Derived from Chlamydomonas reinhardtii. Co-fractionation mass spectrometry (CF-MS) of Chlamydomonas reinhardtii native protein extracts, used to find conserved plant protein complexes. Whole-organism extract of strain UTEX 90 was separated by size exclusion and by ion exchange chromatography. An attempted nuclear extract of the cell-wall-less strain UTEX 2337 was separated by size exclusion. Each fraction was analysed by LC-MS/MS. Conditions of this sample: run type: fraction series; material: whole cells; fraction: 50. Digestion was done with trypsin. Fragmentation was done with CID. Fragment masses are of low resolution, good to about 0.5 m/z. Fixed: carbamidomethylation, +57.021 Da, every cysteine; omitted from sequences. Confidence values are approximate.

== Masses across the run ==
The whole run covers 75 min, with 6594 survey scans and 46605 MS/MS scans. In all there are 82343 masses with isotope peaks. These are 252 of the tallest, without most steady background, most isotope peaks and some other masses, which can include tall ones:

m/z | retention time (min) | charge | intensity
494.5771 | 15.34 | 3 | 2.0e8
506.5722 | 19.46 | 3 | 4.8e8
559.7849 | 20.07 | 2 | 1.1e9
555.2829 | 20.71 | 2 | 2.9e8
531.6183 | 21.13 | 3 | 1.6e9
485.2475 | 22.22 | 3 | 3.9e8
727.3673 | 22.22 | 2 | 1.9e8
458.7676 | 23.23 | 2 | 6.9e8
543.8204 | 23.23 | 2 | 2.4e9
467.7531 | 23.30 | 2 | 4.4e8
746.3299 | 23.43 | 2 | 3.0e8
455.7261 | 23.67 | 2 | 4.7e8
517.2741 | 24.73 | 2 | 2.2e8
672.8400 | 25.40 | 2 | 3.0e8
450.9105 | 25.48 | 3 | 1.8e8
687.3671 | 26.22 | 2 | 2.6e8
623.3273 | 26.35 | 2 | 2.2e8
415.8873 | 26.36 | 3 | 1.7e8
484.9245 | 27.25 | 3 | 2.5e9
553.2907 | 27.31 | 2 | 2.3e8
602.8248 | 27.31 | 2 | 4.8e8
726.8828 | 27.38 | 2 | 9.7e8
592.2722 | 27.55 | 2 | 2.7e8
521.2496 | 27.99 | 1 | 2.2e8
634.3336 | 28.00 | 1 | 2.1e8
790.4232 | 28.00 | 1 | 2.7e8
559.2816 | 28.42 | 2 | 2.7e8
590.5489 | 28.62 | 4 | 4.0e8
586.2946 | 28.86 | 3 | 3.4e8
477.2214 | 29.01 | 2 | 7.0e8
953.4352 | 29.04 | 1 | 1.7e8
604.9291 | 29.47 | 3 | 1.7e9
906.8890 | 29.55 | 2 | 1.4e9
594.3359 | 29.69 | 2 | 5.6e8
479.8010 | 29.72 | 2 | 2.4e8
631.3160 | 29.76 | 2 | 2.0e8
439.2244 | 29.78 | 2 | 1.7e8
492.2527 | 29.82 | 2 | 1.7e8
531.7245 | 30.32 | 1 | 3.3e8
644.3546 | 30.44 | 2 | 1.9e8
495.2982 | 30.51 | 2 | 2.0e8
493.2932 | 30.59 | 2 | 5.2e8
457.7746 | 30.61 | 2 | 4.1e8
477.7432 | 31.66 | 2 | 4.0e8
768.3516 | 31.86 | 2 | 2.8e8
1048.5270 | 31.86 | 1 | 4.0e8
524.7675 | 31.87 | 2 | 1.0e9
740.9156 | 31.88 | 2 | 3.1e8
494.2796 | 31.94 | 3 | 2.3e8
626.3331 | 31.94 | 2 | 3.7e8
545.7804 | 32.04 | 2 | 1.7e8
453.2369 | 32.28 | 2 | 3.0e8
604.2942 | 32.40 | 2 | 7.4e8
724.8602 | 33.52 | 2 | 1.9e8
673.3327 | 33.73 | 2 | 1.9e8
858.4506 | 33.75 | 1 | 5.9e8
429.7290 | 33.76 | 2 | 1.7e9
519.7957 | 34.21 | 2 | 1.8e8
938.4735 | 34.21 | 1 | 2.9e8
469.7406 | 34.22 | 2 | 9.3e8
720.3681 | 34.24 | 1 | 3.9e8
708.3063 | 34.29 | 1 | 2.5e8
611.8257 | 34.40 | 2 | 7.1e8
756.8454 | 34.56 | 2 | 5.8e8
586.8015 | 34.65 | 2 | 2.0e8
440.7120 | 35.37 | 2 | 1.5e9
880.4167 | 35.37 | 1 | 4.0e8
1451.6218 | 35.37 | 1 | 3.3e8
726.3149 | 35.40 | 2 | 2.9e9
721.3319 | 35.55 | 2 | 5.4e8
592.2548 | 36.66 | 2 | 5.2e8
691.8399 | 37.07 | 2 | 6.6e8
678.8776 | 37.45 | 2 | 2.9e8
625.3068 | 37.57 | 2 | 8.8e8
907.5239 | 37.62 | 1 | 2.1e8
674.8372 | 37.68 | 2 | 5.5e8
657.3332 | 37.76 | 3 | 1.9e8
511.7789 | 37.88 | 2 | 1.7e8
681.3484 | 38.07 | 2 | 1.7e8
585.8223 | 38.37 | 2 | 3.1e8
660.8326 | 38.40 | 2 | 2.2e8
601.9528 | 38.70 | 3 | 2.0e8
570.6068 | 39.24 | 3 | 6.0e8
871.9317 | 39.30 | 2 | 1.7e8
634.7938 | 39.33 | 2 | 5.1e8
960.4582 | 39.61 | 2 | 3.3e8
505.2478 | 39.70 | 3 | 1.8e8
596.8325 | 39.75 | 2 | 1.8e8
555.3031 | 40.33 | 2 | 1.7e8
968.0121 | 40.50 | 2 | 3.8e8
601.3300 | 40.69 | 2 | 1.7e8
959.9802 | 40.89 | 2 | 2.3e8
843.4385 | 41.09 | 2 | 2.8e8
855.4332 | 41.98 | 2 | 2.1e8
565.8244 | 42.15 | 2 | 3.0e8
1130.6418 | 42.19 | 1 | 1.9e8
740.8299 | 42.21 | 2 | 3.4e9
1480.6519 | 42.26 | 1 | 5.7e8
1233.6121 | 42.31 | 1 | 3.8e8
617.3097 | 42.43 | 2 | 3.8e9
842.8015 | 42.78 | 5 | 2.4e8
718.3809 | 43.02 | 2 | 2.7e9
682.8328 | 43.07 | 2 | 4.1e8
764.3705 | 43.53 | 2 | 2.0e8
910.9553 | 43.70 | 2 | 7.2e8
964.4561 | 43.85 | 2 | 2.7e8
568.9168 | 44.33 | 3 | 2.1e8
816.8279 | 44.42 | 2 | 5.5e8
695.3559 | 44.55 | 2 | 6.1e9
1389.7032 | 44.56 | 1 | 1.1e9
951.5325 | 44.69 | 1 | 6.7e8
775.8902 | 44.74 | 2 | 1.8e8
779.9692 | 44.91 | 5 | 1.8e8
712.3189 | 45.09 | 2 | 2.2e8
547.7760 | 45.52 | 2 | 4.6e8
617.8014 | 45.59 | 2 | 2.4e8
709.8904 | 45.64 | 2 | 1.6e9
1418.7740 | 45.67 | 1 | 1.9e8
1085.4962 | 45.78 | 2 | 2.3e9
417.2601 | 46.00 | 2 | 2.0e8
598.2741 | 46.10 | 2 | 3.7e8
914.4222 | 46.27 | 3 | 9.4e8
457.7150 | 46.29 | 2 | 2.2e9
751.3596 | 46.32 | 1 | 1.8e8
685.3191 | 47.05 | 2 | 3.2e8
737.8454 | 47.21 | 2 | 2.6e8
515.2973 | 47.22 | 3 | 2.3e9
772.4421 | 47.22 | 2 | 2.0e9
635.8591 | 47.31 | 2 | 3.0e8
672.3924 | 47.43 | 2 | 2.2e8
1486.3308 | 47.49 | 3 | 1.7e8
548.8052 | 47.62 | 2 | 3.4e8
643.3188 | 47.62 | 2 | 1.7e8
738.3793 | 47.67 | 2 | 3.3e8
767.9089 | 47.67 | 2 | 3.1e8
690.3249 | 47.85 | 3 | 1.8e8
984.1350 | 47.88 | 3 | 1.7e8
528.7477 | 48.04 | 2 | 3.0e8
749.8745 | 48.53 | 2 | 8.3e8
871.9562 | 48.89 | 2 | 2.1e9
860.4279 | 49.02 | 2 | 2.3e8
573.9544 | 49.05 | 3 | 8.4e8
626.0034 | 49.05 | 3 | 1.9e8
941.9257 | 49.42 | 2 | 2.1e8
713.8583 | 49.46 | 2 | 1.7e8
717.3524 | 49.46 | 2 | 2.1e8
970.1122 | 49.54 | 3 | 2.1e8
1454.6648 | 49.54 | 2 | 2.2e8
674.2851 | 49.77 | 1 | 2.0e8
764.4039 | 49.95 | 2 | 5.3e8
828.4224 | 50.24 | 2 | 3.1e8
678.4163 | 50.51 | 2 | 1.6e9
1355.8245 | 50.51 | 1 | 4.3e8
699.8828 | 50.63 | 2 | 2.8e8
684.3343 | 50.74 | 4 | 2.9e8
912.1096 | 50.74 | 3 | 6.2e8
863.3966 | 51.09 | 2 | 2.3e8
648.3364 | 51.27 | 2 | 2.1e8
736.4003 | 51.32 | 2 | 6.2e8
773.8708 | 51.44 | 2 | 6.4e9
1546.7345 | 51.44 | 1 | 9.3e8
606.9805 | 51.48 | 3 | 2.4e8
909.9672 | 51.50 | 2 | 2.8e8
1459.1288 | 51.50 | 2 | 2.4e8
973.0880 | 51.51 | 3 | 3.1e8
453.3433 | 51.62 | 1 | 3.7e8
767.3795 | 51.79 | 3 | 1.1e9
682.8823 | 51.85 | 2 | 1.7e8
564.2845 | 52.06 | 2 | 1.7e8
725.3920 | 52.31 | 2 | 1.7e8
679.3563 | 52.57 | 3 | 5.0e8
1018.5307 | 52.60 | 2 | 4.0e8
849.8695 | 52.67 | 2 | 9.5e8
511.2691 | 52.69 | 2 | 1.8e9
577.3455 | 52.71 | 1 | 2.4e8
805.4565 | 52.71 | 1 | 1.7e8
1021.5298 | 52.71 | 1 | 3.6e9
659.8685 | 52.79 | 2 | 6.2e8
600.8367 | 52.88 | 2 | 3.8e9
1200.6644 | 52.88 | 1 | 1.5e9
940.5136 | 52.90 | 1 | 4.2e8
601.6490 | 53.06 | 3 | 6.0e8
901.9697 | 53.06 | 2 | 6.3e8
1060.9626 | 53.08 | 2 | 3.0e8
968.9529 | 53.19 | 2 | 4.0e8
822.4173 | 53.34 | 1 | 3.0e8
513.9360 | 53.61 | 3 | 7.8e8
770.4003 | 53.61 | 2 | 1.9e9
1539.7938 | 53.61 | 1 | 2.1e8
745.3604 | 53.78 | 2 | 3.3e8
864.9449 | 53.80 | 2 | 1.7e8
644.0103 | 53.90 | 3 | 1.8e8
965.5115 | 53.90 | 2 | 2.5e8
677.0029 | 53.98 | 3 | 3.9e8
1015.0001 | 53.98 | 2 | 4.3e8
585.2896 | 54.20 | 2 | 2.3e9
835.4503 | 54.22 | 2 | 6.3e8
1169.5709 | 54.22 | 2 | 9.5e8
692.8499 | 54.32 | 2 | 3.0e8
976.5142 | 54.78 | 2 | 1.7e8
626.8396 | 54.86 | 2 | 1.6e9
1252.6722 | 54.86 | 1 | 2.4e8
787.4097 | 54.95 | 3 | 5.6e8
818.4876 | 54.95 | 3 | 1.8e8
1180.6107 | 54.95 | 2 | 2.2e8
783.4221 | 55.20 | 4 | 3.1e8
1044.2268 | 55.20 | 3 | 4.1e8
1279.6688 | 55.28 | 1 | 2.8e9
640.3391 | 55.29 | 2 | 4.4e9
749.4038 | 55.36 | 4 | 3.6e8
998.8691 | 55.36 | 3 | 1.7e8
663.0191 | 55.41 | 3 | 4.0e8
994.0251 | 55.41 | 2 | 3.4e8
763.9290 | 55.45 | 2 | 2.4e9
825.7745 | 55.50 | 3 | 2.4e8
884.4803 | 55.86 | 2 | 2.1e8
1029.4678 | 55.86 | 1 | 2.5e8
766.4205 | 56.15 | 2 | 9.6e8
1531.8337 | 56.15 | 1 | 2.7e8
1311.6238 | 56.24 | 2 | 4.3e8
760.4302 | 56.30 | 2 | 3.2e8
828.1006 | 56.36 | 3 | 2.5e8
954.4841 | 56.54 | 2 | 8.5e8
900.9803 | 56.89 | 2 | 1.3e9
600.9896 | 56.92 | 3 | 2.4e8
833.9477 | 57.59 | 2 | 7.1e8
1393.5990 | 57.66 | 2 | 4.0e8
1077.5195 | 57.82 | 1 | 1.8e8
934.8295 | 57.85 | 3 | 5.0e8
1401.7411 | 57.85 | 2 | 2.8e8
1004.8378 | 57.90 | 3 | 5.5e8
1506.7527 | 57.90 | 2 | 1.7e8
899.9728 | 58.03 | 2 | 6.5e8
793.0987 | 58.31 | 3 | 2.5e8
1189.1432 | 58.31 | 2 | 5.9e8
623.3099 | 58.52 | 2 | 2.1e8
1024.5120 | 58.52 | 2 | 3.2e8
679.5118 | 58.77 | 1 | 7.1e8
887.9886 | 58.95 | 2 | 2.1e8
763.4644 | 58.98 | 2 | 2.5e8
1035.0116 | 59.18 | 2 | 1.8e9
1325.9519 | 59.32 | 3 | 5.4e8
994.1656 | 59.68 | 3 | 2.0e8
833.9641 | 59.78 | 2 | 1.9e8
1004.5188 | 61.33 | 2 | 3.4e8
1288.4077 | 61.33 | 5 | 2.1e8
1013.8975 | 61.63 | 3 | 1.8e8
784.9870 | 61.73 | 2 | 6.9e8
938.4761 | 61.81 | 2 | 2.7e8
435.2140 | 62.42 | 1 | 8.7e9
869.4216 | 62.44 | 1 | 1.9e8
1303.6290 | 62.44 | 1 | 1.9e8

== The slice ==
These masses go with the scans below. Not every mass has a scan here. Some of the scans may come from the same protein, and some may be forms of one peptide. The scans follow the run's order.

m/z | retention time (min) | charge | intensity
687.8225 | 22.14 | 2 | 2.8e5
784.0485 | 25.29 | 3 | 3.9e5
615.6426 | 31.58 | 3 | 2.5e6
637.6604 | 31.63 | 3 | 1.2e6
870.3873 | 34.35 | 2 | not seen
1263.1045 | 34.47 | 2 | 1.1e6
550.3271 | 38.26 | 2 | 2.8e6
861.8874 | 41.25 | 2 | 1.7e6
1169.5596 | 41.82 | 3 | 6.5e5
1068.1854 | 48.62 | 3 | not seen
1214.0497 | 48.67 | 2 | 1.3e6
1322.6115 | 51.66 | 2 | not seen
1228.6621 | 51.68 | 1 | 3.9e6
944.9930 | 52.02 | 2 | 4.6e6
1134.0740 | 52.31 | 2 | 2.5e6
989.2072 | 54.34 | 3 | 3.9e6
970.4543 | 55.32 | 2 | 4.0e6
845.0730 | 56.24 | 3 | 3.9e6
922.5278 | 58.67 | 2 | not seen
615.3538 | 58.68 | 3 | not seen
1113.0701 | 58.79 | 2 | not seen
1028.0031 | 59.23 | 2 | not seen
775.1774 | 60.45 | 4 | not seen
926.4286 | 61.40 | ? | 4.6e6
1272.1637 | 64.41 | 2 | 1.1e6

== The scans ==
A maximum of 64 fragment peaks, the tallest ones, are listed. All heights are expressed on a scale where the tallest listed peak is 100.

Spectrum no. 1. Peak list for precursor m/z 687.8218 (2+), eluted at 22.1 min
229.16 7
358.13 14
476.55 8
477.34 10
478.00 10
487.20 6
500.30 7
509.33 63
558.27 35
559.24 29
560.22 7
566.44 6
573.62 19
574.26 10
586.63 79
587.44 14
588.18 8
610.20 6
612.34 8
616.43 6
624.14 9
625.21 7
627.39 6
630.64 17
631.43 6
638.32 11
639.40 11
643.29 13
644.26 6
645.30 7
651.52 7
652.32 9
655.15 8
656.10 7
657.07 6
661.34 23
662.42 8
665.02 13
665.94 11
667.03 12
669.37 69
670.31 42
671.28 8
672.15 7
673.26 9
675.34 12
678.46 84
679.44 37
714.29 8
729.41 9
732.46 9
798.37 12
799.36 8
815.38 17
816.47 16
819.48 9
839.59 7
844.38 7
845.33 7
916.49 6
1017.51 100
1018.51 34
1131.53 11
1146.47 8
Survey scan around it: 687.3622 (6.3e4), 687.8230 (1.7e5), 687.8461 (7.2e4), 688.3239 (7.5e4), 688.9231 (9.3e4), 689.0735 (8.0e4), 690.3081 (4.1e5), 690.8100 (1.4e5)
Fragment annotation: 487.20: y5, 574.26: y6 +S, 661.34: y7 +S, 732.46: y8 +A, 819.48: y9 +S, 1017.51: y11 +PT, 509.33: y11++, 1146.47: y12 +E, 229.16: b2 +DL, 358.13: b3 +E, 643.29: b6 +PTS, 1131.53: b12, 500.30: y11-H2O++, 678.46: parent-H2O++, 662.42: y7 isotope, 1018.51: y11 isotope
Call: DLEPTSASSN[Deamidated]GAPK (prob. 0.95)

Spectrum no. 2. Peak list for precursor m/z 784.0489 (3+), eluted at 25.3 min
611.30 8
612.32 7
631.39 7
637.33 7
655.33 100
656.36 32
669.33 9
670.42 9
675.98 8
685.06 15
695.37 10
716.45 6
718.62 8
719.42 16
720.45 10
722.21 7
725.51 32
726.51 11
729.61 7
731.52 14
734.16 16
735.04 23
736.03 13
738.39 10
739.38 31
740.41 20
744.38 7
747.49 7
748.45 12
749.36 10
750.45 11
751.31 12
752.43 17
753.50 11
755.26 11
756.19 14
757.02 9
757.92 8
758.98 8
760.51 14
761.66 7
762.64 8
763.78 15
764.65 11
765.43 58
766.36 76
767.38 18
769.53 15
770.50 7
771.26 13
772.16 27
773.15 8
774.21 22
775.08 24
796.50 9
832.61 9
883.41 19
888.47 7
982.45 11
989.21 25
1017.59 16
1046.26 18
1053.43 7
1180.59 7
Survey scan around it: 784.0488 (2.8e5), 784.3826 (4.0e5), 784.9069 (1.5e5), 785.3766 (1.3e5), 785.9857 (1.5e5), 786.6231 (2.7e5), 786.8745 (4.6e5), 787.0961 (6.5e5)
Fragment annotation: 695.37: y6, 796.50: y7 +T, 883.41: y8 +S, 982.45: y9 +V, 1053.43: y10 +A, 832.61: y17++, 989.21: y20++ +PSE, 1017.59: y21++ +G, 1046.26: y22++ +G, 685.06: b16++, 669.33: b8-H2O, 675.98: b16-H2O++, 725.51: b17-H2O++ or y23-H2O+++
Call: ASTGGPSEARPGASAAVSTSCITSK (prob. 0.99)

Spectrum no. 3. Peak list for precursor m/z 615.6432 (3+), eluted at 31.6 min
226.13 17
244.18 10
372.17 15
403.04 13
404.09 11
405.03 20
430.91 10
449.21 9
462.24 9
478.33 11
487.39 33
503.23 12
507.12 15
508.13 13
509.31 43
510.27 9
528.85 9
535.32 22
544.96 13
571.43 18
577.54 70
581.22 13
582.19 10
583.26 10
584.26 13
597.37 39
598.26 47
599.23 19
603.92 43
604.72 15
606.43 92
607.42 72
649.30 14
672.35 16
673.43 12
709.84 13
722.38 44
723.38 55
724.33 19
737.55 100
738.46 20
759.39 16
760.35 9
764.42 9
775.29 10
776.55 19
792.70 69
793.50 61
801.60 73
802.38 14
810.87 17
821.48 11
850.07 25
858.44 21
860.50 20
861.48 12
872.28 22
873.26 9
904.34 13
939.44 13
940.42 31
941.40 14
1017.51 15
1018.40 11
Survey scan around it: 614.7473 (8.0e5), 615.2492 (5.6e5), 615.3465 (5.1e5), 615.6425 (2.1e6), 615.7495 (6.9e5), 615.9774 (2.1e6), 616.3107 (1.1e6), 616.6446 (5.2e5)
Fragment annotation: 478.33: y4, 535.32: y5 +G, 672.35: y6 +H, 759.39: y7 +S, 860.50: y8 +T, 430.91: y8++, 487.39: y9++ +L, 544.96: y10++ +D, 737.55: y14++, 801.60: y15++ +Q, 577.54: y16+++ +K, 244.18: b2 +DK, 372.17: b3 +Q, 872.28: b8, 776.55: b15++, 850.07: b16++ +F, 226.13: b2-H2O, 760.35: y7 isotope, 861.48: y8 isotope, 873.26: b8 isotope
Call: DKQGAQEDLTSHGLAFK (prob. 0.99)

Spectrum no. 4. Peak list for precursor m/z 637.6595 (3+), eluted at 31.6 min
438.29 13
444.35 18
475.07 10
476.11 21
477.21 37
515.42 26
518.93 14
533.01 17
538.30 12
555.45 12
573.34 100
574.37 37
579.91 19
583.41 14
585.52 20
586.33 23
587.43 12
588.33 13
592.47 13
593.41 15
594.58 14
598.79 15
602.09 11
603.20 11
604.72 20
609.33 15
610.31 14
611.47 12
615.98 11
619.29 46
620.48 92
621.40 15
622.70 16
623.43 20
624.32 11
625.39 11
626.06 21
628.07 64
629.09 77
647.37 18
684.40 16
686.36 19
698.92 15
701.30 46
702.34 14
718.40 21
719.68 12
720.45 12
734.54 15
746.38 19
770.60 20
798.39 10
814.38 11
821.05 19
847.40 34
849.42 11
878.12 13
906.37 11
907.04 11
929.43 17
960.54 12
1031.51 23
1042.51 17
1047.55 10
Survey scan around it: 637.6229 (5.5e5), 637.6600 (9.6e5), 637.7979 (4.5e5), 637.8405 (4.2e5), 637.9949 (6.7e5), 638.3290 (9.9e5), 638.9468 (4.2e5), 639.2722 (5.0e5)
Fragment annotation: 444.35: y4, 515.42: y5 +A, 586.33: y6 +A, 746.38: y7 +C, 847.40: y8 +T, 770.60: y14++, 821.05: y15++ +T, 878.12: y16++ +N, 906.37: y17++ +G, 533.01: b10++, 583.41: b11++ +T, 698.92: b13++ +CA, 734.54: b14++ +A
Call: VGNTTHLHGFTCAAGVLR (prob. 0.99)

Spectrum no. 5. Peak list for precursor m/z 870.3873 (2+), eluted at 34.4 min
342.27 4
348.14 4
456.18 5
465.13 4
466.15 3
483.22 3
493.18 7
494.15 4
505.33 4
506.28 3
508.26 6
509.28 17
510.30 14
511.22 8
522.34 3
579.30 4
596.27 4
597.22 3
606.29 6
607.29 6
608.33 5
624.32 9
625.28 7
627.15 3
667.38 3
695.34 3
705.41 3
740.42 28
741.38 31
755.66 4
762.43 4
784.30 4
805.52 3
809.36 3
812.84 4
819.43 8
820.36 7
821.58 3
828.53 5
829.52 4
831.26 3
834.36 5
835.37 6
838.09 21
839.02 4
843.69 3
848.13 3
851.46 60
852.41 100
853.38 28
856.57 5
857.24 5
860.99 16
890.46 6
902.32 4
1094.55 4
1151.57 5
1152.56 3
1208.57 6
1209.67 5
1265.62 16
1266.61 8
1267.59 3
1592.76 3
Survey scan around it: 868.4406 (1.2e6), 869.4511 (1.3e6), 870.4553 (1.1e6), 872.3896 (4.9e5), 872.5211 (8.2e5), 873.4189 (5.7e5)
Fragment annotation: 705.41: y6, 762.43: y7 +G, 819.43: y8 +G, 890.46: y9 +A, 1094.55: y11 +GM[Oxidation], 1151.57: y12 +G, 1208.57: y13 +G, 1265.62: y14 +G, 812.84: y19++, 1592.76: b20, 624.32: y14-H2O++, 456.18: b7-H2O, 627.15: b10-H2O, 831.26: b12-H2O, 902.32: b13-H2O, 860.99: parent-H2O++, 1152.56: y12 isotope, 1209.67: y13 isotope, 1266.61: y14 isotope
Call: GGGGGGMGGGGM[Oxidation]AGGGTTWLK picked at isotope +1 (prob. 0.99)

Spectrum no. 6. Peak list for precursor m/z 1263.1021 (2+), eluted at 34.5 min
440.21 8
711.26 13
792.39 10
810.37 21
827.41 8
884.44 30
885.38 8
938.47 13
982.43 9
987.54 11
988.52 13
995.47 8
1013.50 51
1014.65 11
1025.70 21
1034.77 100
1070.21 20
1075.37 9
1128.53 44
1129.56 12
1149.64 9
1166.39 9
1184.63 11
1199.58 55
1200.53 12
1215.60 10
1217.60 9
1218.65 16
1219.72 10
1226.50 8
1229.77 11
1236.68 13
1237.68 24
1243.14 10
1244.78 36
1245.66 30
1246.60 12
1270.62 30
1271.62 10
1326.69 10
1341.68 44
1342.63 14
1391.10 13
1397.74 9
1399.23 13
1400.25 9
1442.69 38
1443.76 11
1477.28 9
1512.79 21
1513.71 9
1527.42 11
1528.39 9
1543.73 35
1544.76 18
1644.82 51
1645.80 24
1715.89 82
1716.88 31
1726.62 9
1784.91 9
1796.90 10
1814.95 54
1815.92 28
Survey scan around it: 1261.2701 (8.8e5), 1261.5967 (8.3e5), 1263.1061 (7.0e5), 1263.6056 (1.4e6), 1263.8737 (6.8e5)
Fragment annotation: none made
Call: unidentified

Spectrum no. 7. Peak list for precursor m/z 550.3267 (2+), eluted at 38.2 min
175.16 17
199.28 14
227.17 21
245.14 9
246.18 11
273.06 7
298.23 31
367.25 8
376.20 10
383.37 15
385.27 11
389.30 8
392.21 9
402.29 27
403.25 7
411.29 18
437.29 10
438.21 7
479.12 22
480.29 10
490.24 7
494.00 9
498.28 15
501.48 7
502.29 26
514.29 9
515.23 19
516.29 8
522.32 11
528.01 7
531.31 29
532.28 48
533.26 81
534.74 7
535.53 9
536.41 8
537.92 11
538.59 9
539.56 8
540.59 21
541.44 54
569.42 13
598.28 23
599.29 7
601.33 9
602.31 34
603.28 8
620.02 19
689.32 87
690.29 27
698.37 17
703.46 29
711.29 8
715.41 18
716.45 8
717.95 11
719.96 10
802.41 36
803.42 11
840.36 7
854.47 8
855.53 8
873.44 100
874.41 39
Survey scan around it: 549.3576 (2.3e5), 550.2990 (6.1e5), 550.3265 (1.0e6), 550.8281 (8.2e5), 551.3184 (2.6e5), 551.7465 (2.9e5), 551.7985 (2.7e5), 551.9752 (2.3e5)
Fragment annotation: 175.16: y1 +R, 246.18: y2 +A, 402.29: y4 +GV, 531.31: y5 +E, 602.31: y6 +A, 689.32: y7 +S, 802.41: y8 +L, 873.44: y9 +A, 437.29: y9++, 494.00: y10++ +L, 227.17: b2 +IL, 298.23: b3 +A, 411.29: b4 +L, 498.28: b5 +S, 569.42: b6 +A, 698.37: b7 +E, 854.47: b9 +GV, 514.29: y5-NH3, 383.37: a4, 541.44: parent-H2O++, 403.25: y4 isotope, 603.28: y6 isotope, 690.29: y7 isotope, 803.42: y8 isotope, 874.41: y9 isotope
Call: ILALSAEGVAR (prob. 0.99)

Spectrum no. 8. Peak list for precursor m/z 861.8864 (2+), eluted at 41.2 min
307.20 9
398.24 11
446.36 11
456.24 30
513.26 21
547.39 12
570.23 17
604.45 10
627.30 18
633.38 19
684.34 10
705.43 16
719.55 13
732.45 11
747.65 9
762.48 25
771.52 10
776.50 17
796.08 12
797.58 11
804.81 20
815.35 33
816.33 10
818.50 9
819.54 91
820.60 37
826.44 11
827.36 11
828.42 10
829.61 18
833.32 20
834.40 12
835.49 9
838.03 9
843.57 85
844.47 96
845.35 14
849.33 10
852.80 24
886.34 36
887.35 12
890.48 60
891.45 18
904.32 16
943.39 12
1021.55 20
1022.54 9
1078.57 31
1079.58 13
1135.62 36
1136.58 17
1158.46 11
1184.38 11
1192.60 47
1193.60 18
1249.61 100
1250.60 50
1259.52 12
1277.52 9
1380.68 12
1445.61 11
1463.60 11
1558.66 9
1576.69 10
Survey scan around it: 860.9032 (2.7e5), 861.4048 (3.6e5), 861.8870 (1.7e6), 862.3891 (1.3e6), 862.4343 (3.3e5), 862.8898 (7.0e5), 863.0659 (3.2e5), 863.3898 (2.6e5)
Fragment annotation: 446.36: y3 +WLK, 547.39: y4 +T, 705.43: y6 +GT, 762.48: y7 +G, 819.54: y8 +G, 890.48: y9 +A, 1021.55: y10 +M, 1078.57: y11 +G, 1135.62: y12 +G, 1192.60: y13 +G, 1249.61: y14 +G, 1380.68: y15 +M, 719.55: y16++ +G, 776.50: y18++ +GG, 804.81: y19++ +G, 833.32: b12, 904.32: b13 +A, 1277.52: b18, 1463.60: b19 +W, 1576.69: b20 +L, 456.24: b7-H2O, 513.26: b8-H2O, 570.23: b9-H2O, 627.30: b10-H2O, 684.34: b11-H2O, 815.35: b12-H2O, 886.34: b13-H2O, 943.39: b14-H2O, 1158.46: b17-H2O, 1259.52: b18-H2O, 1445.61: b19-H2O, 1558.66: b20-H2O, 852.80: parent-H2O++, 816.33: b12-H2O isotope, 820.60: y8 isotope, 834.40: b12 isotope, 887.35: b13-H2O isotope, 891.45: y9 isotope, 1022.54: y10 isotope, 1079.58: y11 isotope, 1136.58: y12 isotope, 1193.60: y13 isotope, 1250.60: y14 isotope
Call: GGGGGGMGGGGMAGGGTTWLK (prob. 0.99)

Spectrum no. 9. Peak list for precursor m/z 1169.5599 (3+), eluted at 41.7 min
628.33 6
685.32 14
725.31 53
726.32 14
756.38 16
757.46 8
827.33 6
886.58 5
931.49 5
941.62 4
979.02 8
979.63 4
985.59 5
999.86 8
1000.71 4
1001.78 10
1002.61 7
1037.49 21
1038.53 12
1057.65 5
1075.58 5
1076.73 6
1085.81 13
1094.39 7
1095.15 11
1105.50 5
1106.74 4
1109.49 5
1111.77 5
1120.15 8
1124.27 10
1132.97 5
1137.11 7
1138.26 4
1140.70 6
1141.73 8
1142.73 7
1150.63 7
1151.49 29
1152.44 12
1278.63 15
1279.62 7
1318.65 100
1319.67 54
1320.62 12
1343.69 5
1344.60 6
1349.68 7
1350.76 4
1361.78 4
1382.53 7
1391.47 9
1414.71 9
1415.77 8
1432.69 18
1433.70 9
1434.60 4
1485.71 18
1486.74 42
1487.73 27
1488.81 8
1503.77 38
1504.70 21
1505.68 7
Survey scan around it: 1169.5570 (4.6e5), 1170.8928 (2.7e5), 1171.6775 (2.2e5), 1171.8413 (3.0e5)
Fragment annotation: 628.33: y6, 725.31: y7 +P, 1037.49: y10 +PSQ, 1318.65: y13 +PPS, 1486.74: y15 +PA, 931.49: b10, 1075.58: b12 +GS, 1361.78: b16, 1432.69: b17 +A, 1503.77: b18 +A, 1391.47: b32++, 1343.69: b16-H2O, 1414.71: b17-H2O, 1485.71: b18-H2O, 1085.81: b26-H2O++, 726.32: y7 isotope, 1038.53: y10 isotope, 1319.67: y13 isotope, 1415.77: b17-H2O isotope, 1433.70: b17 isotope, 1487.73: y15 isotope, 1504.70: b18 isotope
Call: LTSEVAATASGSGASAAAPSSSSAPAPPSPSQPPPSAQE picked at isotope +1 (prob. 0.90)

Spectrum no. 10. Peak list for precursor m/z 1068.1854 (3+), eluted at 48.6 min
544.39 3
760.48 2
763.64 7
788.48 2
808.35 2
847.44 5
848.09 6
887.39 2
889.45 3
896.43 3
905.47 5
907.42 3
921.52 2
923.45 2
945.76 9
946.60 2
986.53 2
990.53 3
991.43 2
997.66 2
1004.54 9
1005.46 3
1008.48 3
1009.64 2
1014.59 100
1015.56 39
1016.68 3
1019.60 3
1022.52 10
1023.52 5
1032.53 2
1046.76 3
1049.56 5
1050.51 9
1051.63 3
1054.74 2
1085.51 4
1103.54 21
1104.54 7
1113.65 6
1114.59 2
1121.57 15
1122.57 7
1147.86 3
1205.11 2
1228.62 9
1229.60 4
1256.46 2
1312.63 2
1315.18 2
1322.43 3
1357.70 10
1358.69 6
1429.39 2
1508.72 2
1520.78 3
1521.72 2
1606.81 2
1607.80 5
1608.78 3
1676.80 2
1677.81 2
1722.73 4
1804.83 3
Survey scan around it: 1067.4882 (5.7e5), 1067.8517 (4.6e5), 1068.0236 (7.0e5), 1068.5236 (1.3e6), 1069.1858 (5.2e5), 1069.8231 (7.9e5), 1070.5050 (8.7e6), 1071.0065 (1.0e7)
Fragment annotation: none made
Call: unassigned

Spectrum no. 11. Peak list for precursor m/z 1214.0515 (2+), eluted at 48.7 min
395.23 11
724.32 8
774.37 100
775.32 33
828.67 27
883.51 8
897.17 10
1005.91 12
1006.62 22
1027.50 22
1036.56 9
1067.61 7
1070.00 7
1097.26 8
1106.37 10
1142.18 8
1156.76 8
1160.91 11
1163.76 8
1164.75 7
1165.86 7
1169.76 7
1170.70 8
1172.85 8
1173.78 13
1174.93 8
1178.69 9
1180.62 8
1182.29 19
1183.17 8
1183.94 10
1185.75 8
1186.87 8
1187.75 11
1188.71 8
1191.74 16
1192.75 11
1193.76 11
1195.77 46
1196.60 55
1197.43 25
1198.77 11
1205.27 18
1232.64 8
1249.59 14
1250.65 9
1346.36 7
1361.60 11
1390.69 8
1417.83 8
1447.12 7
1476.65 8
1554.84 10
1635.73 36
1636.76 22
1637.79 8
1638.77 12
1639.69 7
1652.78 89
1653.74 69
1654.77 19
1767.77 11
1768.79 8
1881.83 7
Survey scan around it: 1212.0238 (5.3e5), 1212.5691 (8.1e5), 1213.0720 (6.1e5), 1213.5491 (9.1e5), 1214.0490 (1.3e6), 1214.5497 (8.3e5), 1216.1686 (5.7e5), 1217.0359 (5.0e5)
Fragment annotation: 395.23: y3 +YGR, 774.37: y6 +SYE, 1036.56: y8 +FD, 1249.59: y10 +GR, 828.67: y13++ +YNE, 1005.91: y16++ +LIE, 1106.37: y18++ +AE, 1156.76: y19++ +T, 1390.69: b12, 1652.78: b14 +FD, 1232.64: y10-NH3, 1361.60: y11-NH3, 1638.77: y13-NH3, 1767.77: y14-NH3, 1097.26: y18-H2O++, 1635.73: b14-NH3, 775.32: y6 isotope, 1250.65: y10 isotope, 1636.76: b14-NH3 isotope, 1639.69: y13-NH3 isotope, 1653.74: b14 isotope, 1768.79: y14-NH3 isotope
Call: NTAELIEYNEGRFDSYEYGR picked at isotope +1 (prob. 0.98)

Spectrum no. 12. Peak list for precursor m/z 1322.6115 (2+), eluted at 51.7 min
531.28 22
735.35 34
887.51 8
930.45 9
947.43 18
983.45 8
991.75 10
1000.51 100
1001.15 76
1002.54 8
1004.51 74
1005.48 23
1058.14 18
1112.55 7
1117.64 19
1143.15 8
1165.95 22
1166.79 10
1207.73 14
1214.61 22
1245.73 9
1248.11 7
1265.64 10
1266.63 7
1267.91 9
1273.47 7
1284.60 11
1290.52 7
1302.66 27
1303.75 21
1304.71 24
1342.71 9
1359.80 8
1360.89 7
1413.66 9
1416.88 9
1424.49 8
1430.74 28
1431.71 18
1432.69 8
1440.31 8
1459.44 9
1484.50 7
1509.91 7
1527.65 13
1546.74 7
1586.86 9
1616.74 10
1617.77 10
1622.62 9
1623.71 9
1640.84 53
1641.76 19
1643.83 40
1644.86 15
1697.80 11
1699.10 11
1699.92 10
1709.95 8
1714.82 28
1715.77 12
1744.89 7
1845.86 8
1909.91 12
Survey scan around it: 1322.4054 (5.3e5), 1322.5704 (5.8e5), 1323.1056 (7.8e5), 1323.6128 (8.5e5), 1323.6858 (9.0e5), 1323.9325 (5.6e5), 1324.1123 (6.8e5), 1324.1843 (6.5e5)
Fragment annotation: 531.28: y4, 735.35: y6 +GF, 947.43: y8 +PD, 1004.51: y9 +G, 1117.64: y10 +I, 1245.73: y11 +Q, 1302.66: y12 +G, 1430.74: y13 +Q, 1586.86: y15 +GV, 1643.83: y16 +G, 1714.82: y17 +A, 1845.86: y18 +M, 1000.51: y20++ +PG, 1058.14: y21++ +D, 1143.15: y23++ +GL, 1207.73: y24++ +E, 930.45: b9, 1214.61: b13, 1342.71: b14 +Q, 1527.65: b16 +GQ, 1640.84: b17 +I, 1697.80: b18 +G, 1909.91: b20 +PD, 1284.60: y12-H2O, 1413.66: y13-NH3, 983.45: b10-H2O, 1005.48: y9 isotope, 1303.75: y12 isotope, 1431.71: y13 isotope, 1641.76: b17 isotope, 1644.86: y16 isotope, 1715.77: y17 isotope
Call: TEEGLDPGMAGGVQGQIGPDGFPCVR (prob. 0.99)

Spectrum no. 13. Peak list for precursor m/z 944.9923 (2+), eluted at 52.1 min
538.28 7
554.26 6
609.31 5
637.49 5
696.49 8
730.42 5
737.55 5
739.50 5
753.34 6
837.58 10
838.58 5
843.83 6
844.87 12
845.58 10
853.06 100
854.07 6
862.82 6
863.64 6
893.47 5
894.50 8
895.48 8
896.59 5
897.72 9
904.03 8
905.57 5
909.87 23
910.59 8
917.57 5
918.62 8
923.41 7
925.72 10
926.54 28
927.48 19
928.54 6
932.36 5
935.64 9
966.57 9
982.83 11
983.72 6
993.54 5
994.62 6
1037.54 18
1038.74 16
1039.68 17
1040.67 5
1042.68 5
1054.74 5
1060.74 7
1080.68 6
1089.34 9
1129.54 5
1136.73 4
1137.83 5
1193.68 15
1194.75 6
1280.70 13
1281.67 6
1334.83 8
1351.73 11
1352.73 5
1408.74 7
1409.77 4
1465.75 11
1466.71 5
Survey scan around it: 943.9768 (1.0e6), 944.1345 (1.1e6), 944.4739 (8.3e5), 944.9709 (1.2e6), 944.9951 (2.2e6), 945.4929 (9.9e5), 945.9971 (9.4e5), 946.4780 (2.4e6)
Fragment annotation: 637.49: y5, 837.58: y7 +SL, 966.57: y8 +E, 1037.54: y9 +A, 1136.73: y10 +V, 1193.68: y11 +G, 1280.70: y12 +S, 1408.74: y14 +GA, 1465.75: y15 +G, 853.06: y18++ +PAA, 609.31: b8, 696.49: b9 +S, 753.34: b10 +G, 923.41: b12 +VA, 905.57: b12-H2O, 1351.73: y13 or b16, 838.58: y7 isotope, 1194.75: y11 isotope, 1281.67: y12 isotope, 1409.77: y14 isotope, 1466.71: y15 isotope
Call: ALPAAGGASGVAESLVEYAR (prob. 0.99)

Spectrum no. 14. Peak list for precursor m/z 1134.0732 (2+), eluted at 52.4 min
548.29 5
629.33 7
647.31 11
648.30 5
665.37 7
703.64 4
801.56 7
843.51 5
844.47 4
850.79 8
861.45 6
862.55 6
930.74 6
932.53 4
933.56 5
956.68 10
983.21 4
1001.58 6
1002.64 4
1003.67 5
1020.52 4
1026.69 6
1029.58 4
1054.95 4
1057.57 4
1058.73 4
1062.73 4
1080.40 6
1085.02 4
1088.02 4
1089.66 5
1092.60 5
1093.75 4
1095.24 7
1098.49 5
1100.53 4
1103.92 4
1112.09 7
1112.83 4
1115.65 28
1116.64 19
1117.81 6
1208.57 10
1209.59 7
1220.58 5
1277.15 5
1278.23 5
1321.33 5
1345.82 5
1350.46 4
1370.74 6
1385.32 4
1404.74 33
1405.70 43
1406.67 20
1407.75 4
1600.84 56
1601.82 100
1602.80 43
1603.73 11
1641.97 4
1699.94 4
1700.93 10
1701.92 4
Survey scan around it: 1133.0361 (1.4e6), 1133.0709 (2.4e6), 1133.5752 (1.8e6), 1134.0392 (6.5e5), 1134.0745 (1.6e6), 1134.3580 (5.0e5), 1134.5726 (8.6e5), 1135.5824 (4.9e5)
Fragment annotation: 933.56: y8, 1080.40: y9 +F, 1208.57: y11 +AG, 1404.74: y13 +PV, 1600.84: y15 +PV, 1699.94: y16 +V, 665.37: b6, 861.45: b8 +PV, 1057.57: b10 +PV, 548.29: b5-H2O, 647.31: b6-H2O, 843.51: b8-H2O, 1029.58: a10, 1209.59: y11 isotope
Call: TLSTYVPVPVAGFQCNGEIGR picked at isotope +2 (prob. 0.85) / TLSTYVPVPVAGFQCN[Deamidated]GEIGR picked at isotope +1 (prob. 0.05)
Deamidation and a 13C precursor both add about 1 Da.

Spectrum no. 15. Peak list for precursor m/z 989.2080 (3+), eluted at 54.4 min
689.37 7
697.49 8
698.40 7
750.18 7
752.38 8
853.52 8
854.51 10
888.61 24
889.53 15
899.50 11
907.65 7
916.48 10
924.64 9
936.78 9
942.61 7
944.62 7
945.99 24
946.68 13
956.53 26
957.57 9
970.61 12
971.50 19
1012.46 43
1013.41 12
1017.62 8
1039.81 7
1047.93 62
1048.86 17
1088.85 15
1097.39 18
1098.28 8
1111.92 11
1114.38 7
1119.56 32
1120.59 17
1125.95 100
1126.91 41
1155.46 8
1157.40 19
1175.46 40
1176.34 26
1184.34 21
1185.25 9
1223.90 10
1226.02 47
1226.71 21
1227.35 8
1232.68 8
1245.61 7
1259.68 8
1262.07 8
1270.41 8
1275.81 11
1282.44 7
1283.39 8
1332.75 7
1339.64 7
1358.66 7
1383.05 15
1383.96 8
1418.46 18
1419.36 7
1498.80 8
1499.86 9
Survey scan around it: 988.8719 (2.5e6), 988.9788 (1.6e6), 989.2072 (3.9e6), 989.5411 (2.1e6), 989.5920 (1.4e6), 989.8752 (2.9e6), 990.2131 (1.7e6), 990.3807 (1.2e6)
Fragment annotation: 888.61: y7, 1017.62: y8 +E, 1259.68: y10 +EL, 1498.80: y13 +PAA, 750.18: y13++, 899.50: y16++ +GLK, 1012.46: y18++ +PE, 1047.93: y19++ +A, 1097.39: y20++ +V, 1125.95: y21++ +G, 1175.46: y22++ +V, 1226.02: y23++ +T, 1383.05: y26++ +SNL, 942.61: b10, 697.49: b7-H2O, 854.51: b9-NH3, 889.53: y7 isotope, 1499.86: y13 isotope
Call: TVSNLTVGVAPEGLKPAAELEPQDFLIR picked at isotope +1 (prob. 0.98)

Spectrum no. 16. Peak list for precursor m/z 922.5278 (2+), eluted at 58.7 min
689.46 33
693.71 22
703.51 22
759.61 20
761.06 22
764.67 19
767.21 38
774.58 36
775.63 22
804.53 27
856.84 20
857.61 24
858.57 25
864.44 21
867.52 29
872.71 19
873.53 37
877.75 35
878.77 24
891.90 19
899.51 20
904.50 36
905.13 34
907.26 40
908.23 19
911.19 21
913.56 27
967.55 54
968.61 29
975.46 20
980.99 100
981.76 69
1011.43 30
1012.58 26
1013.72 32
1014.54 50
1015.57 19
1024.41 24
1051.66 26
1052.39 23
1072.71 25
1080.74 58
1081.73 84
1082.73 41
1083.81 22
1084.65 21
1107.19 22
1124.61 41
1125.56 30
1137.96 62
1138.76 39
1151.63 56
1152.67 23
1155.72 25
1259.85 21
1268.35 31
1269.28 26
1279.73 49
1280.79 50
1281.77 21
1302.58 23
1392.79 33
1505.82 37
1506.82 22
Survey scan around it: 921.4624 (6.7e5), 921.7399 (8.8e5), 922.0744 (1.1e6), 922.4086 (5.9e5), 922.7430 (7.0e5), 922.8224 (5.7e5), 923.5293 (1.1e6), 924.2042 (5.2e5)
Fragment annotation: 689.46: y6, 804.53: y7 +D, 967.55: y8 +Y, 1080.74: y9 +L, 1151.63: y10 +A, 1279.73: y11 +Q, 1392.79: y12 +L, 1505.82: y13 +L, 858.57: y15++ +PI, 764.67: b7, 877.75: b8 +L, 1155.72: b10 +YD, 913.56: parent-H2O++, 878.77: b8 isotope, 968.61: y8 isotope, 1152.67: y10 isotope, 1280.79: y11 isotope, 1506.82: y13 isotope
Call: KPILLQALYDCLAGLR (prob. 0.99)

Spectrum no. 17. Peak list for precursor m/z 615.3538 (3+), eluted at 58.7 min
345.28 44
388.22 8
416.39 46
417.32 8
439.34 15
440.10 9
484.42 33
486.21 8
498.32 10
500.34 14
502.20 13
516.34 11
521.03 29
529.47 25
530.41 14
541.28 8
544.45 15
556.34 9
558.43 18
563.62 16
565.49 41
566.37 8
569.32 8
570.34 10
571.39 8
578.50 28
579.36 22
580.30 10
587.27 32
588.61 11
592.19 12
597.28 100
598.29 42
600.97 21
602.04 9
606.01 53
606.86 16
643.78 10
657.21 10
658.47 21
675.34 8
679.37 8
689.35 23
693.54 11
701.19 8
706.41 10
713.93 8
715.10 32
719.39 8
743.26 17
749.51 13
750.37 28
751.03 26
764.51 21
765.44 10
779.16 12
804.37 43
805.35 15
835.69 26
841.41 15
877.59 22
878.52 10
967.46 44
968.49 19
The same neutral mass as scan 16, in a different charge state and at about the same time. Shared peaks include scan 16's b7, b8, y6, y7 and y8.
Fragment annotation: 345.28: y3 +GLR, 416.39: y4 +A, 529.47: y5 +L, 689.35: y6 +C, 804.37: y7 +D, 967.46: y8 +Y, 484.42: y8++, 565.49: b5, 693.54: b6 +Q, 764.51: b7 +A, 877.59: b8 +L, 439.34: b8++, 521.03: b9++ +Y, 578.50: b10++ +D, 658.47: b11++ +C, 715.10: b12++ +L, 750.37: b13++ +A, 779.16: b14++ +G, 835.69: b15++ +L, 417.32: y4 isotope, 566.37: b5 isotope, 765.44: b7 isotope, 805.35: y7 isotope, 878.52: b8 isotope, 968.49: y8 isotope
Call: KPILLQALYDCLAGLR (prob. 0.99)

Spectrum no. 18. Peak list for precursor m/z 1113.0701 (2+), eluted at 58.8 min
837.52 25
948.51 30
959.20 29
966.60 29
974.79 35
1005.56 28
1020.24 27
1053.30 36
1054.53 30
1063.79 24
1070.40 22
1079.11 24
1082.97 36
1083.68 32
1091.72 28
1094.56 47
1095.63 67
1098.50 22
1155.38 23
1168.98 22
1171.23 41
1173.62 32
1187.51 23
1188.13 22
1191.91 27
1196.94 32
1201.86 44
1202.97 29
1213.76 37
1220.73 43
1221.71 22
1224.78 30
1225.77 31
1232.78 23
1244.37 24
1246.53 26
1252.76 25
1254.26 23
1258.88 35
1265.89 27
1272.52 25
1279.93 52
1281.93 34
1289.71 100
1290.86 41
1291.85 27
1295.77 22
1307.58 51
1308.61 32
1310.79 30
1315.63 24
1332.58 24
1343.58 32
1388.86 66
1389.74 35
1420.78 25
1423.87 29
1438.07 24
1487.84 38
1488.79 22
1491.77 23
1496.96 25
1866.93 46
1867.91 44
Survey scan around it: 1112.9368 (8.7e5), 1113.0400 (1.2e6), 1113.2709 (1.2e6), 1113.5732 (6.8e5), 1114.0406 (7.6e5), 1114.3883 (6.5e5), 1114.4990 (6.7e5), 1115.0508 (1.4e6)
Fragment annotation: 1005.56: y9, 1232.78: y11 +NL, 1289.71: y12 +G, 1388.86: y13 +V, 1487.84: y14 +V, 837.52: b8, 1220.73: b12, 1221.71: b12 isotope, 1290.86: y12 isotope, 1389.74: y13 isotope, 1488.79: y14 isotope
Call: FSGEAFVVVGNLQQVEAAMTK (prob. 0.90)

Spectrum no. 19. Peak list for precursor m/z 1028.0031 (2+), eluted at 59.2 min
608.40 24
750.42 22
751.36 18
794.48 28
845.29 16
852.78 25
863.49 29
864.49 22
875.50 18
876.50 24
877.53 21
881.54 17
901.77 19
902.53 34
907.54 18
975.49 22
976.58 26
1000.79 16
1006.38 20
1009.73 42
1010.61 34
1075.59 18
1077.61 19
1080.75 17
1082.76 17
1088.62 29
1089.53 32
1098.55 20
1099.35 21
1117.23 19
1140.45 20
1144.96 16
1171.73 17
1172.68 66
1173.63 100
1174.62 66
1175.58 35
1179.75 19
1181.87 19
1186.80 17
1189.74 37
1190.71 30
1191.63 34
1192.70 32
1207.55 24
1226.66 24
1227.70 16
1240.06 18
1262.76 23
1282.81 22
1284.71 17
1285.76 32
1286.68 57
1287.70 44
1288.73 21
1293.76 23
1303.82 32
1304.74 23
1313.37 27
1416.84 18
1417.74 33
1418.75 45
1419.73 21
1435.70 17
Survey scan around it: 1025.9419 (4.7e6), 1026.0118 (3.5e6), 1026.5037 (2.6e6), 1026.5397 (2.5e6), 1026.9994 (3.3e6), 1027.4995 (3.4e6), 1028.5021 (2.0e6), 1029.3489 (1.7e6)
Fragment annotation: none made
Call: no reliable match

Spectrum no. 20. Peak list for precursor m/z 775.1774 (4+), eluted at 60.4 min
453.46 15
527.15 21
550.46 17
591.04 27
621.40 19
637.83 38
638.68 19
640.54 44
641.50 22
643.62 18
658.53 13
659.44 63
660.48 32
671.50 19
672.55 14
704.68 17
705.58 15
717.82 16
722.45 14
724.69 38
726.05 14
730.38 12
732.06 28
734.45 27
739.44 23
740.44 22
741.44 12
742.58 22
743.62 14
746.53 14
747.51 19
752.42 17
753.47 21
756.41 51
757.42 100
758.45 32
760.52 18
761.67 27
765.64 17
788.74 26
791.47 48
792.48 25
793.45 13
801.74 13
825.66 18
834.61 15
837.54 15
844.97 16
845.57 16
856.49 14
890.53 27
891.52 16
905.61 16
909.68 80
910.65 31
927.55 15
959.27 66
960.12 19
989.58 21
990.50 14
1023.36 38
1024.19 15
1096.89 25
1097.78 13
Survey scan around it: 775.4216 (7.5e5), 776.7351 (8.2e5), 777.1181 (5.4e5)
Fragment annotation: 724.69: y13++, 788.74: y14++ +Q, 844.97: y15++ +L, 909.68: y16++ +E, 959.27: y17++ +V, 1023.36: y18++ +Q, 1096.89: y19++ +F, 834.61: b8, 905.61: b9 +A, 453.46: b9++, 591.04: b11++ +FQ, 640.54: b12++ +V, 761.67: b14++ +EL, 825.66: b15++ +Q
Call: GRPLPALEAFQVELQSVLGGMTETQLRR picked at isotope +1 (prob. 0.75)

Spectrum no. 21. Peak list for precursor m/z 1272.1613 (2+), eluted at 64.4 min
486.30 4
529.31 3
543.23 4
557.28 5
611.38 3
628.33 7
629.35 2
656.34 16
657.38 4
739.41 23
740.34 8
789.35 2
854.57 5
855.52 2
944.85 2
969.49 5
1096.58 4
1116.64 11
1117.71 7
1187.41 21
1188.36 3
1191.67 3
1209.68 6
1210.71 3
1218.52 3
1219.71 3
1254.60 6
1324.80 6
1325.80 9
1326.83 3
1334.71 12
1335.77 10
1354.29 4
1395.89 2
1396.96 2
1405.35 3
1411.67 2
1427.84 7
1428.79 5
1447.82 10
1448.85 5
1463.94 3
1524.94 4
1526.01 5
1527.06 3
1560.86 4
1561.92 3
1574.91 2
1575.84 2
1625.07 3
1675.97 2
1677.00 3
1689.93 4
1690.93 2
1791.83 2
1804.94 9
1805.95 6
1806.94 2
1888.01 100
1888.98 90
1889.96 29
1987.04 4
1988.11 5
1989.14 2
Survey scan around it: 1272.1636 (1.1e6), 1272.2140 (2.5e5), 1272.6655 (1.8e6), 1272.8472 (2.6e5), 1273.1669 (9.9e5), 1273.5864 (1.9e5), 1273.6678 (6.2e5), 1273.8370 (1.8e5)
Fragment annotation: 739.41: y7, 854.57: y8 +D, 969.49: y9 +D, 1116.64: y10 +F, 1334.71: y12 +AF, 1447.82: y13 +I, 1560.86: y14 +I, 1675.97: y15 +D, 1888.01: y17 +PD, 1987.04: y18 +V, 1187.41: y22++, 486.30: b5, 557.28: b6 +A, 656.34: b7 +V, 1096.58: b11, 1209.68: b12 +I, 1427.84: b14 +AF, 1574.91: b15 +F, 1689.93: b16 +D, 1804.94: b17 +D, 1191.67: b12-H2O, 529.31: a6, 657.38: b7 isotope, 740.34: y7 isotope, 855.52: y8 isotope, 1117.71: y10 isotope, 1210.71: b12 isotope, 1335.77: y12 isotope, 1428.79: b14 isotope, 1448.85: y13 isotope, 1561.92: y14 isotope, 1575.84: b15 isotope, 1677.00: y15 isotope, 1690.93: b16 isotope, 1805.95: b17 isotope, 1888.98: y17 isotope, 1988.11: y18 isotope
Call: GLPFAAVPDDIIAFFDDPSLGIPR (prob. 0.99)

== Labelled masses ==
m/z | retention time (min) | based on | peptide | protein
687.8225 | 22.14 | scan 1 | DLEPTSASSN[Deamidated]GAPK | plant cystathionine gamma-synthase (A8J355)
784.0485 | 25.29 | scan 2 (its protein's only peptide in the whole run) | ASTGGPSEARPGASAAVSTSCITSK | Endonuclease/exonuclease/phosphatase domain-containing protein (A0A2K3DB15) (rests on one peptide)
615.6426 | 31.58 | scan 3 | DKQGAQEDLTSHGLAFK | FIST C-domain domain-containing protein (A0A2K3DIZ4)
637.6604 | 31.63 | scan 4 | VGNTTHLHGFTCAAGVLR | FIST C-domain domain-containing protein (A0A2K3DIZ4)
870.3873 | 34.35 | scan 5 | GGGGGGMGGGGM[Oxidation]AGGGTTWLK picked at isotope +1 | RRM domain-containing protein (A8JE98)
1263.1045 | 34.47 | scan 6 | not assigned | -
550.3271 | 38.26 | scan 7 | ILALSAEGVAR | FIST C-domain domain-containing protein (A0A2K3DIZ4)
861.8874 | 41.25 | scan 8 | GGGGGGMGGGGMAGGGTTWLK | RRM domain-containing protein (A8JE98)
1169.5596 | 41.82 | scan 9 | LTSEVAATASGSGASAAAPSSSSAPAPPSPSQPPPSAQE picked at isotope +1 | FIST C-domain domain-containing protein (A0A2K3DIZ4)
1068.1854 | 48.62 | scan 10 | not assigned | -
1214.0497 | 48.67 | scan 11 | NTAELIEYNEGRFDSYEYGR picked at isotope +1 | plant cystathionine gamma-synthase (A8J355)
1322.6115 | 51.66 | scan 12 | TEEGLDPGMAGGVQGQIGPDGFPCVR | RRM domain-containing protein (A8JE98)
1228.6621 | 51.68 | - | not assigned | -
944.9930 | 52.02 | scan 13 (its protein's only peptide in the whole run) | ALPAAGGASGVAESLVEYAR | UspA domain-containing protein (A0A2K3DLP2) (rests on one peptide)
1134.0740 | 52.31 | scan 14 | TLSTYVPVPVAGFQCNGEIGR picked at isotope +2 | FIST C-domain domain-containing protein (A0A2K3DIZ4)
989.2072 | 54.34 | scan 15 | TVSNLTVGVAPEGLKPAAELEPQDFLIR picked at isotope +1 | FIST C-domain domain-containing protein (A0A2K3DIZ4)
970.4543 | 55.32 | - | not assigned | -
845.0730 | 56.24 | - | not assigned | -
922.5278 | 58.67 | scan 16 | KPILLQALYDCLAGLR | FIST C-domain domain-containing protein (A0A2K3DIZ4)
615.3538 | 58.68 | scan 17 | KPILLQALYDCLAGLR | FIST C-domain domain-containing protein (A0A2K3DIZ4)
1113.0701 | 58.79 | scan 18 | FSGEAFVVVGNLQQVEAAMTK | RRM domain-containing protein (A8JE98)
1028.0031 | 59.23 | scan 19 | not assigned | -
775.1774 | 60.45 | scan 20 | GRPLPALEAFQVELQSVLGGMTETQLRR picked at isotope +1 (uncertain) | FIST C-domain domain-containing protein (A0A2K3DIZ4), if the peptide is right
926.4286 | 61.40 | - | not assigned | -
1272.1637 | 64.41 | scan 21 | GLPFAAVPDDIIAFFDDPSLGIPR | RRM domain-containing protein (A8JE98)

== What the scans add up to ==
- Scans 1 and 11: 2 peptides of plant cystathionine gamma-synthase (CHLRE_03g144627v5, A8J355). These scans cover residues 55-68 and 111-130 of its 466 residues.
- Scans 3, 4, 7, 9, 14, 15, 16 and 17: 7 peptides of FIST C-domain domain-containing protein (CHLRE_07g319550v5, A0A2K3DIZ4). These scans cover residues 101-116, 411-421, 450-477, 506-522 and 569-646 of its 646 residues. Scan 20 may belong here too.
- Scans 5, 8, 12, 18 and 21: 4 peptides of RRM domain-containing protein (CHLRE_17g741850v5, A8JE98). These scans cover residues 6-31, 64-84, 181-201 and 204-227 of its 295 residues.